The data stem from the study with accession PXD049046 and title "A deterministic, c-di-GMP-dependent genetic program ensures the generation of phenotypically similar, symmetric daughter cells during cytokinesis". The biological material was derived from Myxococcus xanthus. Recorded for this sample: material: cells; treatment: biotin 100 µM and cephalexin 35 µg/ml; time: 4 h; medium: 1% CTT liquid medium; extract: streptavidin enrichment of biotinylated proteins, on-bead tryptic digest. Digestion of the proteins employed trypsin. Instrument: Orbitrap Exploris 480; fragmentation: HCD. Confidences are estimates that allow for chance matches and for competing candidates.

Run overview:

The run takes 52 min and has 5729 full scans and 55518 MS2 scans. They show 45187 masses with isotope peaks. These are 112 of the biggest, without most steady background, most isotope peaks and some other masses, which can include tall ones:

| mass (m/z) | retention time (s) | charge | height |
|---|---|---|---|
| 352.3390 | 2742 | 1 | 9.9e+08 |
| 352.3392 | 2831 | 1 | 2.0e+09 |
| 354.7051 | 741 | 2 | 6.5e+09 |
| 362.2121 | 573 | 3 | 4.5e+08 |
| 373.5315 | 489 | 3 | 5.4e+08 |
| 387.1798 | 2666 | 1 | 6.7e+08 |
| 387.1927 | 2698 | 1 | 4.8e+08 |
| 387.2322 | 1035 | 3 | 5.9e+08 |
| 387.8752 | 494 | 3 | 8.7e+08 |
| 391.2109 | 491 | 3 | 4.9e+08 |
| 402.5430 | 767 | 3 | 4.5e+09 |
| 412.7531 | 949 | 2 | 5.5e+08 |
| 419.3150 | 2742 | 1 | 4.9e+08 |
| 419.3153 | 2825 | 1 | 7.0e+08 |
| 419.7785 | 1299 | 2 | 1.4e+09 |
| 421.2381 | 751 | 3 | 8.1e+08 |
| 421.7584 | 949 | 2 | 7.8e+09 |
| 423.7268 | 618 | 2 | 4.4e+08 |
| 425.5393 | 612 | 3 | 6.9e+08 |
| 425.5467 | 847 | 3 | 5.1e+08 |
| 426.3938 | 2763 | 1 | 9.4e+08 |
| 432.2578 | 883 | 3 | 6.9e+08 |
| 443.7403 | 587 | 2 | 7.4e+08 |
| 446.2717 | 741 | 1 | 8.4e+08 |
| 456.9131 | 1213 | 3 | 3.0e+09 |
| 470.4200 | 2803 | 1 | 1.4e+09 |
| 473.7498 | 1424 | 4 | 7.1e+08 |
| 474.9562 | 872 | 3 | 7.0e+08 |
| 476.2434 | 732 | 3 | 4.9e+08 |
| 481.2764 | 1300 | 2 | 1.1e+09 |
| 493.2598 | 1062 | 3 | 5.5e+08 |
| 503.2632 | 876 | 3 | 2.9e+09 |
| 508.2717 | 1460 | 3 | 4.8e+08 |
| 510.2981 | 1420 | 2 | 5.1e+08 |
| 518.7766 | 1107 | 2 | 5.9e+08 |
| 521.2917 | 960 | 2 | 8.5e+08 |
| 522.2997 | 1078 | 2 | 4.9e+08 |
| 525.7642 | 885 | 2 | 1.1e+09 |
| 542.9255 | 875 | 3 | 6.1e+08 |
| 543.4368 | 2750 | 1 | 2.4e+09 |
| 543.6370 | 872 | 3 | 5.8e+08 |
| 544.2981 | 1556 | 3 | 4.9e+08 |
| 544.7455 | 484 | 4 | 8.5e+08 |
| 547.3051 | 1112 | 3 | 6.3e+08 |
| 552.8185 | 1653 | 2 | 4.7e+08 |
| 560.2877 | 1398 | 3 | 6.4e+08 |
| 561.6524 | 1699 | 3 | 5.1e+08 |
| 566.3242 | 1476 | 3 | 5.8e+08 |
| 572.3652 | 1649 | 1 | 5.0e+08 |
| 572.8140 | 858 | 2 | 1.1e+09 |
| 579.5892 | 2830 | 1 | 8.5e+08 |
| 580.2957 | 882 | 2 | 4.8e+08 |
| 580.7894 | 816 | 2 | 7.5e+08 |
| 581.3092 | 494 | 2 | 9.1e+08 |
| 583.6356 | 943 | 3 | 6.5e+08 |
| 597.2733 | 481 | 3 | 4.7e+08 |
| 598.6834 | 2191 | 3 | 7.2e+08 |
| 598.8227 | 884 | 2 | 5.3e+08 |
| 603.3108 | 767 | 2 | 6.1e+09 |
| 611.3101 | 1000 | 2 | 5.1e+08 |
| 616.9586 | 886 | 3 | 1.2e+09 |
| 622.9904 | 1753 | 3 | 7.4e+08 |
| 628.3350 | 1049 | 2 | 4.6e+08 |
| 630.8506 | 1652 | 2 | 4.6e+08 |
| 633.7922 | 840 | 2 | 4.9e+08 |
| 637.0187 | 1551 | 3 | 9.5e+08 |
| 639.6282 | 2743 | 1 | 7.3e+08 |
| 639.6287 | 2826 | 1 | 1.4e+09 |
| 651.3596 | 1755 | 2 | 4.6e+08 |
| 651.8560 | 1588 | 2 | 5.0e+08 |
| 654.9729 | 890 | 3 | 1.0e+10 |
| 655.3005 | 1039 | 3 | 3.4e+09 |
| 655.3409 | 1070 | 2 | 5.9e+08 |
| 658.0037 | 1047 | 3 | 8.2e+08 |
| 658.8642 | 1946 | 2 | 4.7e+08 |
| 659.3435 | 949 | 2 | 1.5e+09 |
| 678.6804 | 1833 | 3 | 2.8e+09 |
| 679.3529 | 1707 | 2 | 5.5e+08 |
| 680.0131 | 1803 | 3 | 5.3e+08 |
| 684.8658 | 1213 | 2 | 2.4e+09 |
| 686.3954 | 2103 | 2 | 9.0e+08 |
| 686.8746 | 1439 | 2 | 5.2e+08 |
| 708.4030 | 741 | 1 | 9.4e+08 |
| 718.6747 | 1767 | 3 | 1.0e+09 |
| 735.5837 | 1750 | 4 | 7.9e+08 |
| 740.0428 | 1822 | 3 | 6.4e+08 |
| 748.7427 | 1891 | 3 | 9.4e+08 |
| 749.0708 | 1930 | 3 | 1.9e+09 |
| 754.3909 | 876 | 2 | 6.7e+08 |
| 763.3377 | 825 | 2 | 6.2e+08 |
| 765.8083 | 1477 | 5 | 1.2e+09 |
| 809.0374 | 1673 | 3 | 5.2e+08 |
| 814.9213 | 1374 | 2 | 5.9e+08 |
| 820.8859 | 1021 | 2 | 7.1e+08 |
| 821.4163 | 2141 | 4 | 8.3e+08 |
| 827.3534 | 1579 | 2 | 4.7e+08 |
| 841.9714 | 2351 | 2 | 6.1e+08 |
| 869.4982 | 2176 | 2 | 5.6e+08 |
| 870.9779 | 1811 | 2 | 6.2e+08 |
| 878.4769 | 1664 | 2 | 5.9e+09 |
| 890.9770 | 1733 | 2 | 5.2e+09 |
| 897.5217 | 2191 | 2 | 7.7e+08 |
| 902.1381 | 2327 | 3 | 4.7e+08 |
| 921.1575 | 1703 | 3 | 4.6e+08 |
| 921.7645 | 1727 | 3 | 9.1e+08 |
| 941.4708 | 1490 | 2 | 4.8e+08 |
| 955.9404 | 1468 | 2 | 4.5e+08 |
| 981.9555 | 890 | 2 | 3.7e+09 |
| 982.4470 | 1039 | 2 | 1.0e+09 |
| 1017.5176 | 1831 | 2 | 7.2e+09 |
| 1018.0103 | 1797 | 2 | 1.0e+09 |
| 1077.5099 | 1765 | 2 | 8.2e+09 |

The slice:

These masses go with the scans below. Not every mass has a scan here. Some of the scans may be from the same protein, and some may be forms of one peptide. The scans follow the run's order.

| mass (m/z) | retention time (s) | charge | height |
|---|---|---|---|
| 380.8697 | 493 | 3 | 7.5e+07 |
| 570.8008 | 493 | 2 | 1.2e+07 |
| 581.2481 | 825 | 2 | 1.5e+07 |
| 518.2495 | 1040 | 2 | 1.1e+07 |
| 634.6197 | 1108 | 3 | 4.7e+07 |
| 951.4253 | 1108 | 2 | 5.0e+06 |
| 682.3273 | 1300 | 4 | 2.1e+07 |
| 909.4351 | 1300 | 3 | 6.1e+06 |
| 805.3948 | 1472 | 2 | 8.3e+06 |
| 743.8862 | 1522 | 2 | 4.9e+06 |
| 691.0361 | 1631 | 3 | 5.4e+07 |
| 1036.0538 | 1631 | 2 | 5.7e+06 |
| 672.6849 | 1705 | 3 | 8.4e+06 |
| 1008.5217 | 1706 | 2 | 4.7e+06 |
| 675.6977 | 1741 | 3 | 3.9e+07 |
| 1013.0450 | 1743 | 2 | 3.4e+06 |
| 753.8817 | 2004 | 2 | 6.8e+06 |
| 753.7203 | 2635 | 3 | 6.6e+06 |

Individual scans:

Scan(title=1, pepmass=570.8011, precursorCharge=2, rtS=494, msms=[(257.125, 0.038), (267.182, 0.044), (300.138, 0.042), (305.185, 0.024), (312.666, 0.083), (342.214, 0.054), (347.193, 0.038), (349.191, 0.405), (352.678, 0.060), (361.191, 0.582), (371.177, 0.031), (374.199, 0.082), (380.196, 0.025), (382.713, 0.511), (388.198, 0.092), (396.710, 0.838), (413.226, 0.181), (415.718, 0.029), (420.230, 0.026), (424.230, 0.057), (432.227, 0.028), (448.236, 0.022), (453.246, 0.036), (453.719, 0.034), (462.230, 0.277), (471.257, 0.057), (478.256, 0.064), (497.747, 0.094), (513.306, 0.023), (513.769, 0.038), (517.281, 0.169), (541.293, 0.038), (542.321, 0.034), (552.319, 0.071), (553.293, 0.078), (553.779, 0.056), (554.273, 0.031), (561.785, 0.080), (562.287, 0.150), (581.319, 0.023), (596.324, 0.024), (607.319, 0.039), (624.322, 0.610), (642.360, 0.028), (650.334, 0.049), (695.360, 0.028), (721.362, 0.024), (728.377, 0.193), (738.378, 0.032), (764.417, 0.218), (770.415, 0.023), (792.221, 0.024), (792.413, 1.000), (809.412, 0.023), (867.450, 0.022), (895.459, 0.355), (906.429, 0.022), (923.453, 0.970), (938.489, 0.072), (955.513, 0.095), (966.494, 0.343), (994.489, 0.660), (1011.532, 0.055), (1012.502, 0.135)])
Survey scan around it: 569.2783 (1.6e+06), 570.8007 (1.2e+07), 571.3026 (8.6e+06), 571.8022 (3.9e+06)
Best hit: GQARPNPAMAK
Est. probability: 99%
Fragment ions: 257.125 is b3, 300.138 is internal PAM, 312.666 is b6^2+, 349.191 is y3, 352.678 is b7-NH3^2+, 361.191 is b7^2+, 371.177 is internal PAMA, 380.196 is internal PNPA, 388.198 is b8-NH3^2+, 396.710 is b8^2+, 413.226 is b4, 420.230 is y4, 453.719 is b9-NH3^2+, 462.230 is b9^2+, 497.747 is b10^2+, 517.281 is y5, 562.287 is precursor-NH3^2+, 596.324 is a6, 624.322 is b6, 728.377 is y7, 764.417 is a8, 792.413 is b8, 867.450 is y8-NH3, 895.459 is a9, 906.429 is b9-NH3, 923.453 is b9, 938.489 is y9-NH3, 955.513 is y9, 966.494 is a10, 994.489 is b10

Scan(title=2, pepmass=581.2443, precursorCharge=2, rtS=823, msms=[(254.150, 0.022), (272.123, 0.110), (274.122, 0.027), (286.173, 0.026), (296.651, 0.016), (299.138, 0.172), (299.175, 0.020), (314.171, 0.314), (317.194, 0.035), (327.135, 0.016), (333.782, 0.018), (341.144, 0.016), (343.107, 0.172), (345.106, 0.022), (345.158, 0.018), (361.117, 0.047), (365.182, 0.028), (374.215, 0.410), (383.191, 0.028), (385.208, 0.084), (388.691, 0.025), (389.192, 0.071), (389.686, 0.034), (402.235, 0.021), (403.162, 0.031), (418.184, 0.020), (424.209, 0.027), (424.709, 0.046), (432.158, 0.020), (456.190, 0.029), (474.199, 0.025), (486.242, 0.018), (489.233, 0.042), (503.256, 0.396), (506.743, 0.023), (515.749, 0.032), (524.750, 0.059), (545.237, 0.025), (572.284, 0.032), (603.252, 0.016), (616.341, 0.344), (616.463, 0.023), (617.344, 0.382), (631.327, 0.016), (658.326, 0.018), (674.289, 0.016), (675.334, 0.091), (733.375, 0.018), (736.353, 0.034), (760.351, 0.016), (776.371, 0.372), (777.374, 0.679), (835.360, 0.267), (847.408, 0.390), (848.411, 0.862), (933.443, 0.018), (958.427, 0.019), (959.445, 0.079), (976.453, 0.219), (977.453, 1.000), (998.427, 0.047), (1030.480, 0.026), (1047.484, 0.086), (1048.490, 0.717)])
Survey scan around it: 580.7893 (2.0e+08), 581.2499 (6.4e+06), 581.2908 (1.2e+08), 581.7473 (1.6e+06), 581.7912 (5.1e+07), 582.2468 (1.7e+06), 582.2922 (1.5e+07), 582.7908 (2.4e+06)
Best hit: YYC[+57.0215]EELER
Est. probability: 85%
Could also be: other (15%)
Fragment ions: 299.138 is a2, 327.135 is b2, 418.184 is y6^2+, 675.334 is y5, 835.360 is y6, 998.427 is y7
Likely also present: IAEAC[+57.0215]LEGAAR/2 at m/z 580.79, with 314.171 is b3, 317.194 is y3, 374.215 is y4, 385.208 is b4, 503.256 is y5, 545.237 is b5, 616.341 is y6, 658.326 is b6, 776.371 is y7, 847.408 is y8, 976.453 is y9, 1047.484 is y10

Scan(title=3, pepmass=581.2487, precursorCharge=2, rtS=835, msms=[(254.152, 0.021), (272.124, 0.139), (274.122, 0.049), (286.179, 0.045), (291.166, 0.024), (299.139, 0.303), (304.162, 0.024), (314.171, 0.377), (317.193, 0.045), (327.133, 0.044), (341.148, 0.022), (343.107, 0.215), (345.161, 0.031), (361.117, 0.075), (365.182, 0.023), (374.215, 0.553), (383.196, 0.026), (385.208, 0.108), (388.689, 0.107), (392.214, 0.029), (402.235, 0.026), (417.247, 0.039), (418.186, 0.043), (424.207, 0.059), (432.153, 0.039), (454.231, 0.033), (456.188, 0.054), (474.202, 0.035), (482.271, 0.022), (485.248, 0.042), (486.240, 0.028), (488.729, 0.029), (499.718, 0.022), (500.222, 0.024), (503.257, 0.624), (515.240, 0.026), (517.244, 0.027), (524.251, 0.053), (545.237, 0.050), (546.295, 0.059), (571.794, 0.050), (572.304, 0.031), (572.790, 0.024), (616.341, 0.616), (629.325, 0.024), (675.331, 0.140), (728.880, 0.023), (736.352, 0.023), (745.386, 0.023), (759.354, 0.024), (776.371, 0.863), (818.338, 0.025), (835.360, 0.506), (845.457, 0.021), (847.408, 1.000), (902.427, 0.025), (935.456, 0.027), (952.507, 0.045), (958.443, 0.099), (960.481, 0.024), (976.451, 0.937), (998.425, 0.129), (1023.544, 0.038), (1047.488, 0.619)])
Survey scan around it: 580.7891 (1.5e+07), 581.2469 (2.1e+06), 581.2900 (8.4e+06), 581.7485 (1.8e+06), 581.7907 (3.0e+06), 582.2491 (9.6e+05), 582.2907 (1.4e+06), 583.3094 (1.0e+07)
Same precursor as scan 2 and at about the same time. The peaks in common include scan 2's b2, y5, y6, y6^2+ and y7.
Best hit: YYC[+57.0215]EELER
Est. probability: 90%
Fragment ions: 299.139 is a2, 304.162 is y2, 327.133 is b2, 417.247 is y3, 418.186 is y6^2+, 499.718 is y7^2+, 500.222 is y7^2+ iso1, 546.295 is y4, 675.331 is y5, 818.338 is y6-NH3, 835.360 is y6, 998.425 is y7
Likely also present: IAEAC[+57.0215]LEGAAR/2 at m/z 580.79, with 314.171 is b3, 317.193 is y3, 374.215 is y4, 385.208 is b4, 503.257 is y5, 545.237 is b5, 616.341 is y6, 776.371 is y7, 847.408 is y8, 976.451 is y9, 1047.488 is y10

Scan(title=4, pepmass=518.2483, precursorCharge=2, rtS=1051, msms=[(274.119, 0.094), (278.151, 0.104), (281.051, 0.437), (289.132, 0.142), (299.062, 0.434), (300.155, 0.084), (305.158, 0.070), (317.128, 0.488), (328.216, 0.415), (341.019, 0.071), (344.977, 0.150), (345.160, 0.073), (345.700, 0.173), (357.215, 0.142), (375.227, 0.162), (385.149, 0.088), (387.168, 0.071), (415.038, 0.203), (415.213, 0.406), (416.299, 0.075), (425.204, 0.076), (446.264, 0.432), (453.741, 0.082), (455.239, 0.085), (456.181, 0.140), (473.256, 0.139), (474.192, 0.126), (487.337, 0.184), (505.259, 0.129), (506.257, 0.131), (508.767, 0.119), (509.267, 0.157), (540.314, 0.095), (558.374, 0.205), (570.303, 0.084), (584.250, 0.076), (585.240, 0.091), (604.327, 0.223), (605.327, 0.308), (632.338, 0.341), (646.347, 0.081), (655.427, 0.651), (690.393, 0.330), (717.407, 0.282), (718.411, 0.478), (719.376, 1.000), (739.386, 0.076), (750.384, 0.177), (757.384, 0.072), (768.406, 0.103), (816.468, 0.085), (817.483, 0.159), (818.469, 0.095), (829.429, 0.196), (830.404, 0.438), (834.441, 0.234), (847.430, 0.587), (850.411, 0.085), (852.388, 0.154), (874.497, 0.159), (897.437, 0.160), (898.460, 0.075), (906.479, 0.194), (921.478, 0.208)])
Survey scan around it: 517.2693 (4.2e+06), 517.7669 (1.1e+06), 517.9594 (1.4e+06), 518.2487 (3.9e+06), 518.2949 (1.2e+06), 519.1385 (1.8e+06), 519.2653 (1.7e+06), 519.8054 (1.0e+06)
Best hit: GMQSWAEVK
Est. probability: 99%
Fragment ions: 289.132 is a3, 300.155 is internal AEV, 317.128 is b3, 357.215 is y3-H2O, 375.227 is y3, 387.168 is internal WAE, 415.213 is y7-H2O^2+, 446.264 is y4, 632.338 is y5, 719.376 is y6, 829.429 is y7-H2O, 830.404 is y7-NH3, 847.430 is y7

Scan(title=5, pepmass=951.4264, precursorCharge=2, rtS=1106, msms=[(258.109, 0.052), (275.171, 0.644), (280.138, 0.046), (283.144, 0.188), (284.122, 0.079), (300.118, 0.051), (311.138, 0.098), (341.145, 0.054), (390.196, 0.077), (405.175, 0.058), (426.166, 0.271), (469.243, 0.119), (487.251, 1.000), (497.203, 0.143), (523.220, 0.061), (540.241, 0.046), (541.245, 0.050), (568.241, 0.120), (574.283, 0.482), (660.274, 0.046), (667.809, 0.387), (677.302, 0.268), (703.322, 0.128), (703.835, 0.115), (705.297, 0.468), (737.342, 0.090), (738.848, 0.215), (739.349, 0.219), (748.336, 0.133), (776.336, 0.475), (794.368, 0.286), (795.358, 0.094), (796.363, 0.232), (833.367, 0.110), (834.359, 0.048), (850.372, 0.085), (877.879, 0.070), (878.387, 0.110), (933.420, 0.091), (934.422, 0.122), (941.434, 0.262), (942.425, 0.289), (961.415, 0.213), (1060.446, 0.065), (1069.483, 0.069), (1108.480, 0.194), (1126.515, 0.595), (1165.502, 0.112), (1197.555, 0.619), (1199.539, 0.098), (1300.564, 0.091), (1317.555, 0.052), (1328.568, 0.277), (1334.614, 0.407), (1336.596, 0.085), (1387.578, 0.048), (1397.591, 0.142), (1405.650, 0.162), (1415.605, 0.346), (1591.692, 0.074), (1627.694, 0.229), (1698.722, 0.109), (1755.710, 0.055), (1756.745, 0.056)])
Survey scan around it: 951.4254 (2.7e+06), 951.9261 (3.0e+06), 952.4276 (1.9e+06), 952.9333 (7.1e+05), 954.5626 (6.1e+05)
Best hit: FYDAAHAGQFGYSPDAGK
Est. probability: 99%
Fragment ions: 258.109 is internal DAA, 275.171 is y3, 280.138 is internal AAH, 283.144 is a2, 284.122 is internal PDA, 300.118 is internal SPD, 311.138 is b2, 341.145 is internal PDAG, 390.196 is y4, 405.175 is internal GYSP, 426.166 is b3, 469.243 is y5-H2O, 487.251 is y5, 497.203 is b4, 540.241 is a5, 568.241 is b5, 574.283 is y6, 667.809 is y13^2+, 677.302 is a6, 703.322 is y14^2+, 705.297 is b6, 737.342 is y7, 738.848 is y15^2+, 739.349 is y15^2+ iso1, 748.336 is a7, 776.336 is b7, 794.368 is y8, 796.363 is y16^2+, 833.367 is b8, 933.420 is a9, 941.434 is y9, 942.425 is precursor-H2O^2+, 961.415 is b9, 1069.483 is y10, 1108.480 is b10, 1126.515 is y11, 1165.502 is b11, 1197.555 is y12, 1328.568 is b12, 1334.614 is y13, 1397.591 is b13-H2O, 1405.650 is y14, 1415.605 is b13, 1627.694 is b15, 1698.722 is b16

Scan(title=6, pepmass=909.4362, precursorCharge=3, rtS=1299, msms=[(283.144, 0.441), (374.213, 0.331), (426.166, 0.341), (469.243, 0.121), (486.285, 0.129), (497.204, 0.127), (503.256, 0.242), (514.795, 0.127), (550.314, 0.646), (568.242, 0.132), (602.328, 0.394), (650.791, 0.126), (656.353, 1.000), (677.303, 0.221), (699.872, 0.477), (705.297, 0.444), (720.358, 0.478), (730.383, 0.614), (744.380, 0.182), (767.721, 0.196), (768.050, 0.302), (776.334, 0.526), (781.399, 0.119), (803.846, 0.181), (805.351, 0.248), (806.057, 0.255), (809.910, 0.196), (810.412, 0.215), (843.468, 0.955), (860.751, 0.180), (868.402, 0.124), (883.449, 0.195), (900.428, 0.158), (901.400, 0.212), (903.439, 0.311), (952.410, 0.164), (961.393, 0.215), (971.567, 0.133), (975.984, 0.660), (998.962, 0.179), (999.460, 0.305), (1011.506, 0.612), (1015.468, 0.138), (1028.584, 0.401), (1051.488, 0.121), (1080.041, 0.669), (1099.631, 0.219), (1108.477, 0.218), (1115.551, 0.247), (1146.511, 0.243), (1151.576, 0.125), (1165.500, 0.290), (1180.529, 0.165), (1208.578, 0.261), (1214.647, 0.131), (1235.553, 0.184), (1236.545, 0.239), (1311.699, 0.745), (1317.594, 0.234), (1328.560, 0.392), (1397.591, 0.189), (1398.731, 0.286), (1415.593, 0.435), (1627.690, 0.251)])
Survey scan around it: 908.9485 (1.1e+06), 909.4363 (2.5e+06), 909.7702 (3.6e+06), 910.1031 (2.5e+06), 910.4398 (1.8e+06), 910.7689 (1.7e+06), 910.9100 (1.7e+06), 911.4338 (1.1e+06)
Relative to scan 5, this peptide measures about 824.45 Da heavier. Shared peaks include that scan's b5, b6, b7, b10, b11, b12, b13 and b15. Moved by the same mass, divided by the ion's charge: scan 5's y3 to 1099.631 (y10 here), y4 to 1214.647 (y11 here), y5 to 1311.699 (y12 here), y6 to 1398.731 (y13 here), y13^2+ to 1080.041 (y20^2+ here).
Best hit: FYDAAHAGQFGYSPDAGKLQVEAQR
Est. probability: 99%
Fragment ions: 283.144 is a2, 374.213 is y3, 426.166 is b3, 469.243 is internal PDAGK, 486.285 is y8^2+, 497.204 is b4, 503.256 is y4, 514.795 is y9^2+, 550.314 is y10^2+, 568.242 is b5, 602.328 is y5, 656.353 is y12^2+, 677.303 is a6, 699.872 is y13^2+, 705.297 is b6, 730.383 is y6, 767.721 is y22^3+, 768.050 is y22^3+ iso1, 776.334 is b7, 781.399 is y14^2+, 806.057 is y23^3+, 809.910 is y15^2+, 810.412 is y15^2+ iso1, 843.468 is y7, 883.449 is y16^2+, 903.439 is precursor-H2O^3+, 971.567 is y8, 975.984 is y18^2+, 998.962 is b19^2+, 999.460 is b19^2+ iso1, 1011.506 is y19^2+, 1028.584 is y9, 1080.041 is y20^2+, 1099.631 is y10, 1108.477 is b10, 1115.551 is y21^2+, 1165.500 is b11, 1208.578 is y23^2+, 1214.647 is y11, 1311.699 is y12, 1328.560 is b12, 1397.591 is b13-H2O, 1398.731 is y13, 1415.593 is b13, 1627.690 is b15
Likely also present: NVSAMHEVFPMGTEDR/2 at m/z 910.41, with 805.351 is y7, 868.402 is b8, 1015.468 is b9, 1051.488 is y9, 1180.529 is y10, 1317.594 is y11

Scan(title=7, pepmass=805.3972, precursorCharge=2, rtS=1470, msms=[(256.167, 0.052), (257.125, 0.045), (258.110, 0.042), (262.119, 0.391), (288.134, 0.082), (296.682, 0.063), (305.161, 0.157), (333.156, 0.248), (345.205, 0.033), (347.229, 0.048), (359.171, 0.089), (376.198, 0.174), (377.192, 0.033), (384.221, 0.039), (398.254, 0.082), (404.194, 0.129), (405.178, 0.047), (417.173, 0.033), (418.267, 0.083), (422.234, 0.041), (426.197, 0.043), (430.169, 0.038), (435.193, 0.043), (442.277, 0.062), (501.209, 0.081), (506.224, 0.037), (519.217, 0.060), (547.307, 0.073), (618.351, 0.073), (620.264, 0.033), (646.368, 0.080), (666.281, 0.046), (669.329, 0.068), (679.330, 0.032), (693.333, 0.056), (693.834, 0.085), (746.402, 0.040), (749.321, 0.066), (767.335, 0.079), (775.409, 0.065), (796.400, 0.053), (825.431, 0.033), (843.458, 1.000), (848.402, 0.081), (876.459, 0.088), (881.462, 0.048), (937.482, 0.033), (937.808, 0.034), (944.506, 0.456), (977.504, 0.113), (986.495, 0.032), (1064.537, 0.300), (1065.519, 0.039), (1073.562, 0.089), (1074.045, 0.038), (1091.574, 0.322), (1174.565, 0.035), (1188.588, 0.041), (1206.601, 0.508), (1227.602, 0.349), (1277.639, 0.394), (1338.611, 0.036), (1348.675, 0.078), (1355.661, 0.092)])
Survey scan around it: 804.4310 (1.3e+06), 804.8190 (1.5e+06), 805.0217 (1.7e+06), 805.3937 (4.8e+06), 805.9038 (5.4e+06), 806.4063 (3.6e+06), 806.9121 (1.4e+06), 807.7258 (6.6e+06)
Best hit: GGFAADFTPQAEASLK
Est. probability: 99%
Fragment ions: 258.110 is internal AAD, 262.119 is b3, 305.161 is a4, 333.156 is b4, 347.229 is y3, 376.198 is a5, 404.194 is b5, 405.178 is internal FAAD, 418.267 is y4, 422.234 is y8^2+, 426.197 is internal PQAE, 501.209 is b6-H2O, 519.217 is b6, 547.307 is y5, 618.351 is y6, 746.402 is y7, 749.321 is b8-H2O, 767.335 is b8, 843.458 is y8, 944.506 is y9, 1073.562 is y10-H2O, 1091.574 is y10, 1188.588 is y11-H2O, 1206.601 is y11, 1277.639 is y12, 1348.675 is y13

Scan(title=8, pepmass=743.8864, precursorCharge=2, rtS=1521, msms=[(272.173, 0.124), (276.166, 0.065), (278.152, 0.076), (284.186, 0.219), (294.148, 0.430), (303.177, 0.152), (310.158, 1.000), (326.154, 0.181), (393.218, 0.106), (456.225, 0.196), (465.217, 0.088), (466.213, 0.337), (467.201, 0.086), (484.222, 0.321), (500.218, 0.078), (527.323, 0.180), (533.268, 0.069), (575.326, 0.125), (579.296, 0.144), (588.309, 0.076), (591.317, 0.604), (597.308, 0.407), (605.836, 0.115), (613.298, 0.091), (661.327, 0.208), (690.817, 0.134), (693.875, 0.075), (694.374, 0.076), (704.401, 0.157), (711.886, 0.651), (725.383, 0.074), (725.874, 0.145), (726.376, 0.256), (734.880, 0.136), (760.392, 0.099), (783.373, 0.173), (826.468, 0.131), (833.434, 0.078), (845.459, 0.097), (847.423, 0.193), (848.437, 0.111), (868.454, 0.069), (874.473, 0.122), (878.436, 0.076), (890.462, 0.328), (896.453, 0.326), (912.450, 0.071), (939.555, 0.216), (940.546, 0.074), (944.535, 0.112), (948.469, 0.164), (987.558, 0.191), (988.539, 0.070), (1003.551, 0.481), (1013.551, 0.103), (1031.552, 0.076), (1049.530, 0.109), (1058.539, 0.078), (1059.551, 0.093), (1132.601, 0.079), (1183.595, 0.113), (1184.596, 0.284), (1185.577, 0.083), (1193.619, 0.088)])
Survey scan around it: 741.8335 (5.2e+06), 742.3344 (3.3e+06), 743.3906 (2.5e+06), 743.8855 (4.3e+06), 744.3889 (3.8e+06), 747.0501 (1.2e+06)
Best hit: K[+226.0776]ELGELPTVM[+15.9949]K
Est. probability: 85%
Could also be: other (15%)
Fragment ions: 294.148 is y2, 393.218 is y3, 456.225 is a2, 466.213 is b2-H2O, 467.201 is b2-NH3, 484.222 is b2, 527.323 is y5-CH4SO, 579.296 is b3-H2O, 588.309 is b9-H2O^2+, 591.317 is y5, 597.308 is b3, 704.401 is y6, 711.886 is precursor-CH4SO^2+, 734.880 is precursor-H2O^2+, 783.373 is b5, 826.468 is y8-CH4SO, 833.434 is y7, 868.454 is a6, 878.436 is b6-H2O, 890.462 is y8, 896.453 is b6, 939.555 is y9-CH4SO, 1003.551 is y9, 1132.601 is y10, 1193.619 is b9

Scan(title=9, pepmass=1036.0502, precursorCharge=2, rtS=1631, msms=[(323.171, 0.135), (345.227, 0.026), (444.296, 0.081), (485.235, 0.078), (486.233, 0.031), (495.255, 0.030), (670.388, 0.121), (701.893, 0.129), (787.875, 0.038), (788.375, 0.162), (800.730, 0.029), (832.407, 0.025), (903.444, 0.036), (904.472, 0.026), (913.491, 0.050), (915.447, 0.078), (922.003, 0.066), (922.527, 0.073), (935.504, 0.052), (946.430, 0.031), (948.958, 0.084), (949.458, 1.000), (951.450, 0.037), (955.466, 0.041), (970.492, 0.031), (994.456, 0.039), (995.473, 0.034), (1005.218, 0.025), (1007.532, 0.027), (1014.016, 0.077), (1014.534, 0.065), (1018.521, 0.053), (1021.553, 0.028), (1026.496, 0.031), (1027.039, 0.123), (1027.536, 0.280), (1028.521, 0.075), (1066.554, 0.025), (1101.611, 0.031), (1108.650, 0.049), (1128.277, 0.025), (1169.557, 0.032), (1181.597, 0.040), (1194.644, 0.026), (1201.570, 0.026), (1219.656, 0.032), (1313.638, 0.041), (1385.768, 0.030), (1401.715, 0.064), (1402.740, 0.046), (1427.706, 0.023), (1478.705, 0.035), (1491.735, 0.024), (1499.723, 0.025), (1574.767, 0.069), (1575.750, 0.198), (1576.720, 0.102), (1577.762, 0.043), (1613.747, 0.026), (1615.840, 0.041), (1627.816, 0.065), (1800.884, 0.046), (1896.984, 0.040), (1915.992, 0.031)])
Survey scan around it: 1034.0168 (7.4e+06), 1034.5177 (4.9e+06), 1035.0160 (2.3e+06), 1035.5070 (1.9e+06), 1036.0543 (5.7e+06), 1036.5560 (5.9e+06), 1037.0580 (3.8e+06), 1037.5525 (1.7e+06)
Best hit: GGNPLTENYSVLRPEVLGR
Est. probability: 90%
Fragment ions: 345.227 is y3, 444.296 is y4, 670.388 is y6, 701.893 is y12^2+, 913.491 is y16-NH3^2+, 922.003 is y16^2+, 946.430 is b9, 1007.532 is y18^2+, 1027.039 is precursor-H2O^2+, 1027.536 is precursor-NH3^2+, 1108.650 is y10-NH3, 1385.768 is y12-NH3, 1401.715 is b13, 1615.840 is y14-NH3, 1627.816 is b15, 1896.984 is b18

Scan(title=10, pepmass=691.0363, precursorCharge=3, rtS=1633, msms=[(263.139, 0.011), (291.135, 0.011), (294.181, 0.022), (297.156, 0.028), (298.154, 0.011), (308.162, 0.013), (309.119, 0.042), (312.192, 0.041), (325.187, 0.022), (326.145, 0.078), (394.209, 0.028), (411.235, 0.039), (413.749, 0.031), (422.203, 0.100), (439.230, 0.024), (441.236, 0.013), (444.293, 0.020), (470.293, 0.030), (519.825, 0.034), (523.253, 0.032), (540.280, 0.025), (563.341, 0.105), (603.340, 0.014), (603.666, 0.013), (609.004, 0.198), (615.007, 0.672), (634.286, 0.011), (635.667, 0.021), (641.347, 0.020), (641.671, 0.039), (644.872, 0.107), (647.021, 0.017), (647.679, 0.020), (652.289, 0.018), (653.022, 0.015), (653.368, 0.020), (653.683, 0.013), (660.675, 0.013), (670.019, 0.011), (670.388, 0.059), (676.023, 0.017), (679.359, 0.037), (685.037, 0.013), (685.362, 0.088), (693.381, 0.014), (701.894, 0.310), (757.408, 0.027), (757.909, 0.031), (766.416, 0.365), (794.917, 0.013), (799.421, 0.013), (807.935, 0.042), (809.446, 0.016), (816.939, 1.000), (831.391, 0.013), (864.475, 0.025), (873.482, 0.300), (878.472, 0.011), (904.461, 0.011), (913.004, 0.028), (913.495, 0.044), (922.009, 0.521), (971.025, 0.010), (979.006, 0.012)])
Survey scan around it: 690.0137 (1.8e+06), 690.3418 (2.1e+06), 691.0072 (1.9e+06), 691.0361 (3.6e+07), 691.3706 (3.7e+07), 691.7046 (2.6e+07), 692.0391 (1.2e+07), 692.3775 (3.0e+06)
The same neutral mass as scan 9, at another charge and at about the same time. Shared peaks include scan 9's y4, y6, y12^2+ and y16^2+.
Best hit: GGNPLTENYSVLRPEVLGR
Est. probability: 99%
Fragment ions: 294.181 is internal PLT-H2O, 298.154 is a4, 309.119 is b4-NH3, 312.192 is internal PLT, 325.187 is internal NPL, 326.145 is b4, 411.235 is a5, 413.749 is y7^2+, 422.203 is b5-NH3, 439.230 is b5, 441.236 is internal PLTE, 444.293 is y4, 470.293 is y8^2+, 519.825 is y9^2+, 523.253 is b6-NH3, 540.280 is b6, 563.341 is y10^2+, 615.007 is y16^3+, 644.872 is y11^2+, 652.289 is b7-NH3, 653.022 is y17^3+, 653.368 is y6-NH3, 670.388 is y6, 685.037 is precursor-H2O^3+, 685.362 is precursor-NH3^3+, 693.381 is y12-NH3^2+, 701.894 is y12^2+, 757.408 is y13-H2O^2+, 757.909 is y13-NH3^2+, 766.416 is y13^2+, 807.935 is y14-H2O^2+, 816.939 is y14^2+, 864.475 is y15-H2O^2+, 873.482 is y15^2+, 913.004 is y16-H2O^2+, 913.495 is y16-NH3^2+, 922.009 is y16^2+

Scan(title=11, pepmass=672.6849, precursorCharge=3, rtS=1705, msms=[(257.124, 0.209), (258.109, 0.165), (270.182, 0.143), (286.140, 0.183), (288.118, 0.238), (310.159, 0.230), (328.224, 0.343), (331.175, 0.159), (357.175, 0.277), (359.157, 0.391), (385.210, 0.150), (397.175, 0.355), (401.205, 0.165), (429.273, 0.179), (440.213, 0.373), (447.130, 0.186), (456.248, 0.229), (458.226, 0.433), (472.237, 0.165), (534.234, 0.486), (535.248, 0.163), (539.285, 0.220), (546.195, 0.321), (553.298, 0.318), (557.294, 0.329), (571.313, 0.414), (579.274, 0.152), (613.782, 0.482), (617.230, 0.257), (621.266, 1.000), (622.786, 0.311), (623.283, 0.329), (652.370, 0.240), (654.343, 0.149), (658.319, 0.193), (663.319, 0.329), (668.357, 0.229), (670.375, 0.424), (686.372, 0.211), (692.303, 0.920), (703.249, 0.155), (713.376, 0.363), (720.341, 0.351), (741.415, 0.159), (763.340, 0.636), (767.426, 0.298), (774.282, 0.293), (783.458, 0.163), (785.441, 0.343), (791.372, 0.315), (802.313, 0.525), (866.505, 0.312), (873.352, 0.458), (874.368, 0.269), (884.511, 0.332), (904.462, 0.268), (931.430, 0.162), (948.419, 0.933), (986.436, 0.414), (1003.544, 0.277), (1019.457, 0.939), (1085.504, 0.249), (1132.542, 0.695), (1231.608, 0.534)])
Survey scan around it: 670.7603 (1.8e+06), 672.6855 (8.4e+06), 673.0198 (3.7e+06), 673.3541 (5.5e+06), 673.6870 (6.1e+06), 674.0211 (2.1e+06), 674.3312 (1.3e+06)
Best hit: TLLTADAVVIAGQAASHC[+47.9847]VK
Est. probability: 85%
Could also be: other (15%)
Fragment ions: 257.124 is internal AGQ, 258.109 is internal ADA, 270.182 is internal AVV, 286.140 is internal DAV, 288.118 is internal TAD, 328.224 is b3, 357.175 is internal ADAV, 359.157 is internal TADA, 385.210 is internal DAVV, 397.175 is y3, 401.205 is internal LTAD, 429.273 is b4, 447.130 is internal ASHC[+47.9847], 534.234 is y4, 621.266 is y5, 668.357 is b7-H2O, 686.372 is b7, 692.303 is y6, 763.340 is y7, 767.426 is b8-H2O, 785.441 is b8, 866.505 is b9-H2O, 874.368 is y8-NH3, 884.511 is b9, 948.419 is y9, 1019.457 is y10, 1132.542 is y11, 1231.608 is y12

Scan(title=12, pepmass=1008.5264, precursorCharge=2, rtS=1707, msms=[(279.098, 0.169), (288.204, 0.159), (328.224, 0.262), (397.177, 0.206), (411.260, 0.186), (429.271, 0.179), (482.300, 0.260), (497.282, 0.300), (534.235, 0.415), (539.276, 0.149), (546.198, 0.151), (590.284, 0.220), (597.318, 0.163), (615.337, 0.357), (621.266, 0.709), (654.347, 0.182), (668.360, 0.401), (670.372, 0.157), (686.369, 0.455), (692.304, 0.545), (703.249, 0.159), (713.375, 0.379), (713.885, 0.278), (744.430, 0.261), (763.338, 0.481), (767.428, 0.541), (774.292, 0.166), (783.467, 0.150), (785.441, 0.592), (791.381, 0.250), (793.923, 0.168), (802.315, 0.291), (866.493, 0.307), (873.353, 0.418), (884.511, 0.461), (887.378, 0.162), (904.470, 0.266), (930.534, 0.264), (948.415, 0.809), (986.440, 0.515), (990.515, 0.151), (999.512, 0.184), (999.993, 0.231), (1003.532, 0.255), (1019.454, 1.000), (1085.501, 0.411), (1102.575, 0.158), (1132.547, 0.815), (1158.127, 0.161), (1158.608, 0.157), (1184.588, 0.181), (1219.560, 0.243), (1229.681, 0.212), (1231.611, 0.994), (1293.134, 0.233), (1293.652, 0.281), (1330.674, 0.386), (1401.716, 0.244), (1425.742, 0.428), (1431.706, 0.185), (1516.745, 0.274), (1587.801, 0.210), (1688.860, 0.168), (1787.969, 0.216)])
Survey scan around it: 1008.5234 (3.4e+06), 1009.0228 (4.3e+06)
Same neutral mass as scan 11, at another charge and at about the same time. The peaks in common include that scan's y4, y5, y6, y7, y9, y10, y11 and y12.
Best hit: TLLTADAVVIAGQAASHC[+47.9847]VK
Est. probability: 90%
Fragment ions: 328.224 is b3, 397.177 is y3, 411.260 is b4-H2O, 429.271 is b4, 482.300 is b5-H2O, 534.235 is y4, 597.318 is b6-H2O, 615.337 is b6, 621.266 is y5, 668.360 is b7-H2O, 686.369 is b7, 692.304 is y6, 763.338 is y7, 767.428 is b8-H2O, 785.441 is b8, 866.493 is b9-H2O, 884.511 is b9, 948.415 is y9, 999.512 is precursor-H2O^2+, 1019.454 is y10, 1132.547 is y11, 1231.611 is y12, 1330.674 is y13, 1401.716 is y14, 1516.745 is y15, 1587.801 is y16

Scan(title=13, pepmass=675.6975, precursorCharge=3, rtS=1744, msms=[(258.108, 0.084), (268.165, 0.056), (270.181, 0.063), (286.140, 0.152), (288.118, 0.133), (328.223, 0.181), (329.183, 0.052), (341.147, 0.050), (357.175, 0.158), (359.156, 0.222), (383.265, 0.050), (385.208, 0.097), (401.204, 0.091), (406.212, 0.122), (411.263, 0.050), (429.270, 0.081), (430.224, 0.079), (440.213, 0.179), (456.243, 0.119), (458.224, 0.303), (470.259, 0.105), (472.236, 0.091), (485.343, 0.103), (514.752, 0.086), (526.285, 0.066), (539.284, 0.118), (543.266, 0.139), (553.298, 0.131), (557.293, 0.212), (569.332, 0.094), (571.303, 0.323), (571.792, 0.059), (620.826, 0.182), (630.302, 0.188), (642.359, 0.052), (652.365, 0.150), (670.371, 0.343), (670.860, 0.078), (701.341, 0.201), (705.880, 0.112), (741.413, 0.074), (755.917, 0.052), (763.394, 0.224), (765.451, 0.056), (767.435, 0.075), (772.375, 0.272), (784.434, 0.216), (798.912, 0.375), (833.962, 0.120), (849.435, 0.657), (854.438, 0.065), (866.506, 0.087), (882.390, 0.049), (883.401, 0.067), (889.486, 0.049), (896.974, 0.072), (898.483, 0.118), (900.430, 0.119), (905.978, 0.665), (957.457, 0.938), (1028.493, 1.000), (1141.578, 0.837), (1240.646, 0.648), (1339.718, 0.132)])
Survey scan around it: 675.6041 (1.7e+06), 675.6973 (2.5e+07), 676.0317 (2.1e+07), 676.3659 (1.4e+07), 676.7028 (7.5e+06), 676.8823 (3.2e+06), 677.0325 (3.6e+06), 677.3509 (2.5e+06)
Compared with scan 12, this peptide measures about 9.03 Da heavier. The peaks in common include that scan's b3 and b4. Shifted by that mass: scan 12's y3 to 406.212, y4 to 543.266, y5 to 630.302, y6 to 701.341, y7 to 772.375.
Best hit: TLLTADAVVIAGQAASHC[+57.0215]VK
Est. probability: 99%
Fragment ions: 258.108 is internal ADA, 270.181 is internal AVV, 286.140 is internal DAV, 288.118 is internal TAD, 328.223 is b3, 357.175 is internal ADAV, 359.156 is internal TADA, 383.265 is internal AVVI, 385.208 is internal DAVV, 401.204 is internal LTAD, 406.212 is y3, 411.263 is b4-H2O, 429.270 is b4, 514.752 is y10^2+, 543.266 is y4, 620.826 is y12^2+, 630.302 is y5, 701.341 is y6, 705.880 is y14^2+, 763.394 is y15^2+, 767.435 is b8-H2O, 772.375 is y7, 798.912 is y16^2+, 849.435 is y17^2+, 883.401 is y8-NH3, 896.974 is y18-H2O^2+, 900.430 is y8, 905.978 is y18^2+, 957.457 is y9, 1028.493 is y10, 1141.578 is y11, 1240.646 is y12, 1339.718 is y13

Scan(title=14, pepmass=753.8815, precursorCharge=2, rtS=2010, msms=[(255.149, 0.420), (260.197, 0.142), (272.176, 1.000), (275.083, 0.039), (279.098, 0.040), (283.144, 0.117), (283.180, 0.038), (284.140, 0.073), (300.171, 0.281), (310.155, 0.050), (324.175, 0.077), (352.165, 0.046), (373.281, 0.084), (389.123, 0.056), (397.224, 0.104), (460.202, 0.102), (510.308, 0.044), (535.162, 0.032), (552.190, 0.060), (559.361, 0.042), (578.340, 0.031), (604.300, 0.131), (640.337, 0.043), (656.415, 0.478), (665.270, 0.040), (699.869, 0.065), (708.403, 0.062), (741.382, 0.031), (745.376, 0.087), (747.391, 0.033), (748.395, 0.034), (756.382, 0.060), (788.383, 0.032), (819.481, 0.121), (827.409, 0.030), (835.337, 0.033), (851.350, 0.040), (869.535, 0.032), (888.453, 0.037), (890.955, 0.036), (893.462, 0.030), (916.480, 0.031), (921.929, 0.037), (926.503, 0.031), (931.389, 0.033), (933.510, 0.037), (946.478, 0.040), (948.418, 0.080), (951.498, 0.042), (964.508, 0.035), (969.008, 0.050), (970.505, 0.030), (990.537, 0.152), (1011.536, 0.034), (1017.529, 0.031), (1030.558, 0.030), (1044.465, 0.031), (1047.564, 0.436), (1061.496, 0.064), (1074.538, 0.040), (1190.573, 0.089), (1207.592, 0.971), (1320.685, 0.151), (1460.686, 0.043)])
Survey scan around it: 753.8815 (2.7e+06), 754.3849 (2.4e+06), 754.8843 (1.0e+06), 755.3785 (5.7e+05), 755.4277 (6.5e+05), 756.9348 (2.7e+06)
Best hit: WLC[+57.0215]GGNYPWLLK
Est. probability: 99%
Fragment ions: 260.197 is y2, 272.176 is a2, 275.083 is internal C[+57.0215]GG, 284.140 is internal PW, 300.171 is b2, 373.281 is y3, 389.123 is internal C[+57.0215]GGN, 397.224 is internal PWL, 460.202 is b3, 510.308 is internal PWLL, 559.361 is y4, 604.300 is y10^2+, 656.415 is y5, 745.376 is precursor-NH3^2+, 819.481 is y6, 851.350 is b7, 990.537 is y8, 1047.564 is y9, 1190.573 is y10-NH3, 1207.592 is y10, 1320.685 is y11

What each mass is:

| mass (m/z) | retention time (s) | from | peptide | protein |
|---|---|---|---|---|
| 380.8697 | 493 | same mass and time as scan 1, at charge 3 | GQARPNPAMAK | Nicotinamidase (A0A7Y4IJX1) |
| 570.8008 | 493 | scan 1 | GQARPNPAMAK | Nicotinamidase (A0A7Y4IJX1) |
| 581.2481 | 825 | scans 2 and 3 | YYC[+57.0215]EELER | Nicotinamidase (A0A7Y4IJX1) |
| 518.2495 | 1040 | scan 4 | GMQSWAEVK | Nicotinamidase (A0A7Y4IJX1) |
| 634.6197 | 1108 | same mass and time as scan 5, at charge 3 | FYDAAHAGQFGYSPDAGK | Nicotinamidase (A0A7Y4IJX1) |
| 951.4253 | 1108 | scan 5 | FYDAAHAGQFGYSPDAGK | Nicotinamidase (A0A7Y4IJX1) |
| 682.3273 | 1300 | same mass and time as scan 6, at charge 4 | FYDAAHAGQFGYSPDAGKLQVEAQR | Nicotinamidase (A0A7Y4IJX1) |
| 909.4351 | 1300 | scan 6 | FYDAAHAGQFGYSPDAGKLQVEAQR | Nicotinamidase (A0A7Y4IJX1) |
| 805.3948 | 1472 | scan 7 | GGFAADFTPQAEASLK | Nicotinamidase (A0A7Y4IJX1) |
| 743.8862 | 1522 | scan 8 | K[+226.0776]ELGELPTVM[+15.9949]K | glmM |
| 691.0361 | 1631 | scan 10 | GGNPLTENYSVLRPEVLGR | Nicotinamidase (A0A7Y4IJX1) |
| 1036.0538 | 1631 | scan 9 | GGNPLTENYSVLRPEVLGR | Nicotinamidase (A0A7Y4IJX1) |
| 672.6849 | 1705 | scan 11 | TLLTADAVVIAGQAASHC[+47.9847]VK | Nicotinamidase (A0A7Y4IJX1) |
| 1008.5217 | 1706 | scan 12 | TLLTADAVVIAGQAASHC[+47.9847]VK | Nicotinamidase (A0A7Y4IJX1) |
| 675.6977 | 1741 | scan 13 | TLLTADAVVIAGQAASHC[+57.0215]VK | Nicotinamidase (A0A7Y4IJX1) |
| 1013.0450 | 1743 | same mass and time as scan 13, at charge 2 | TLLTADAVVIAGQAASHC[+57.0215]VK | Nicotinamidase (A0A7Y4IJX1) |
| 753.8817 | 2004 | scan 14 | WLC[+57.0215]GGNYPWLLK | Nicotinamidase (A0A7Y4IJX1) |
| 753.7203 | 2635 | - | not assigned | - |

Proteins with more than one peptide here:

- Scans 1, 2, 3, 4, 5, 6, 7, 9, 10, 11, 12, 13 and 14: 9 peptides of Nicotinamidase (HNV28_20330, A0A7Y4IJX1). These scans cover residues 13-37, 143-165, 169-176, 214-241, 257-276 and 314-329 of its 354 residues.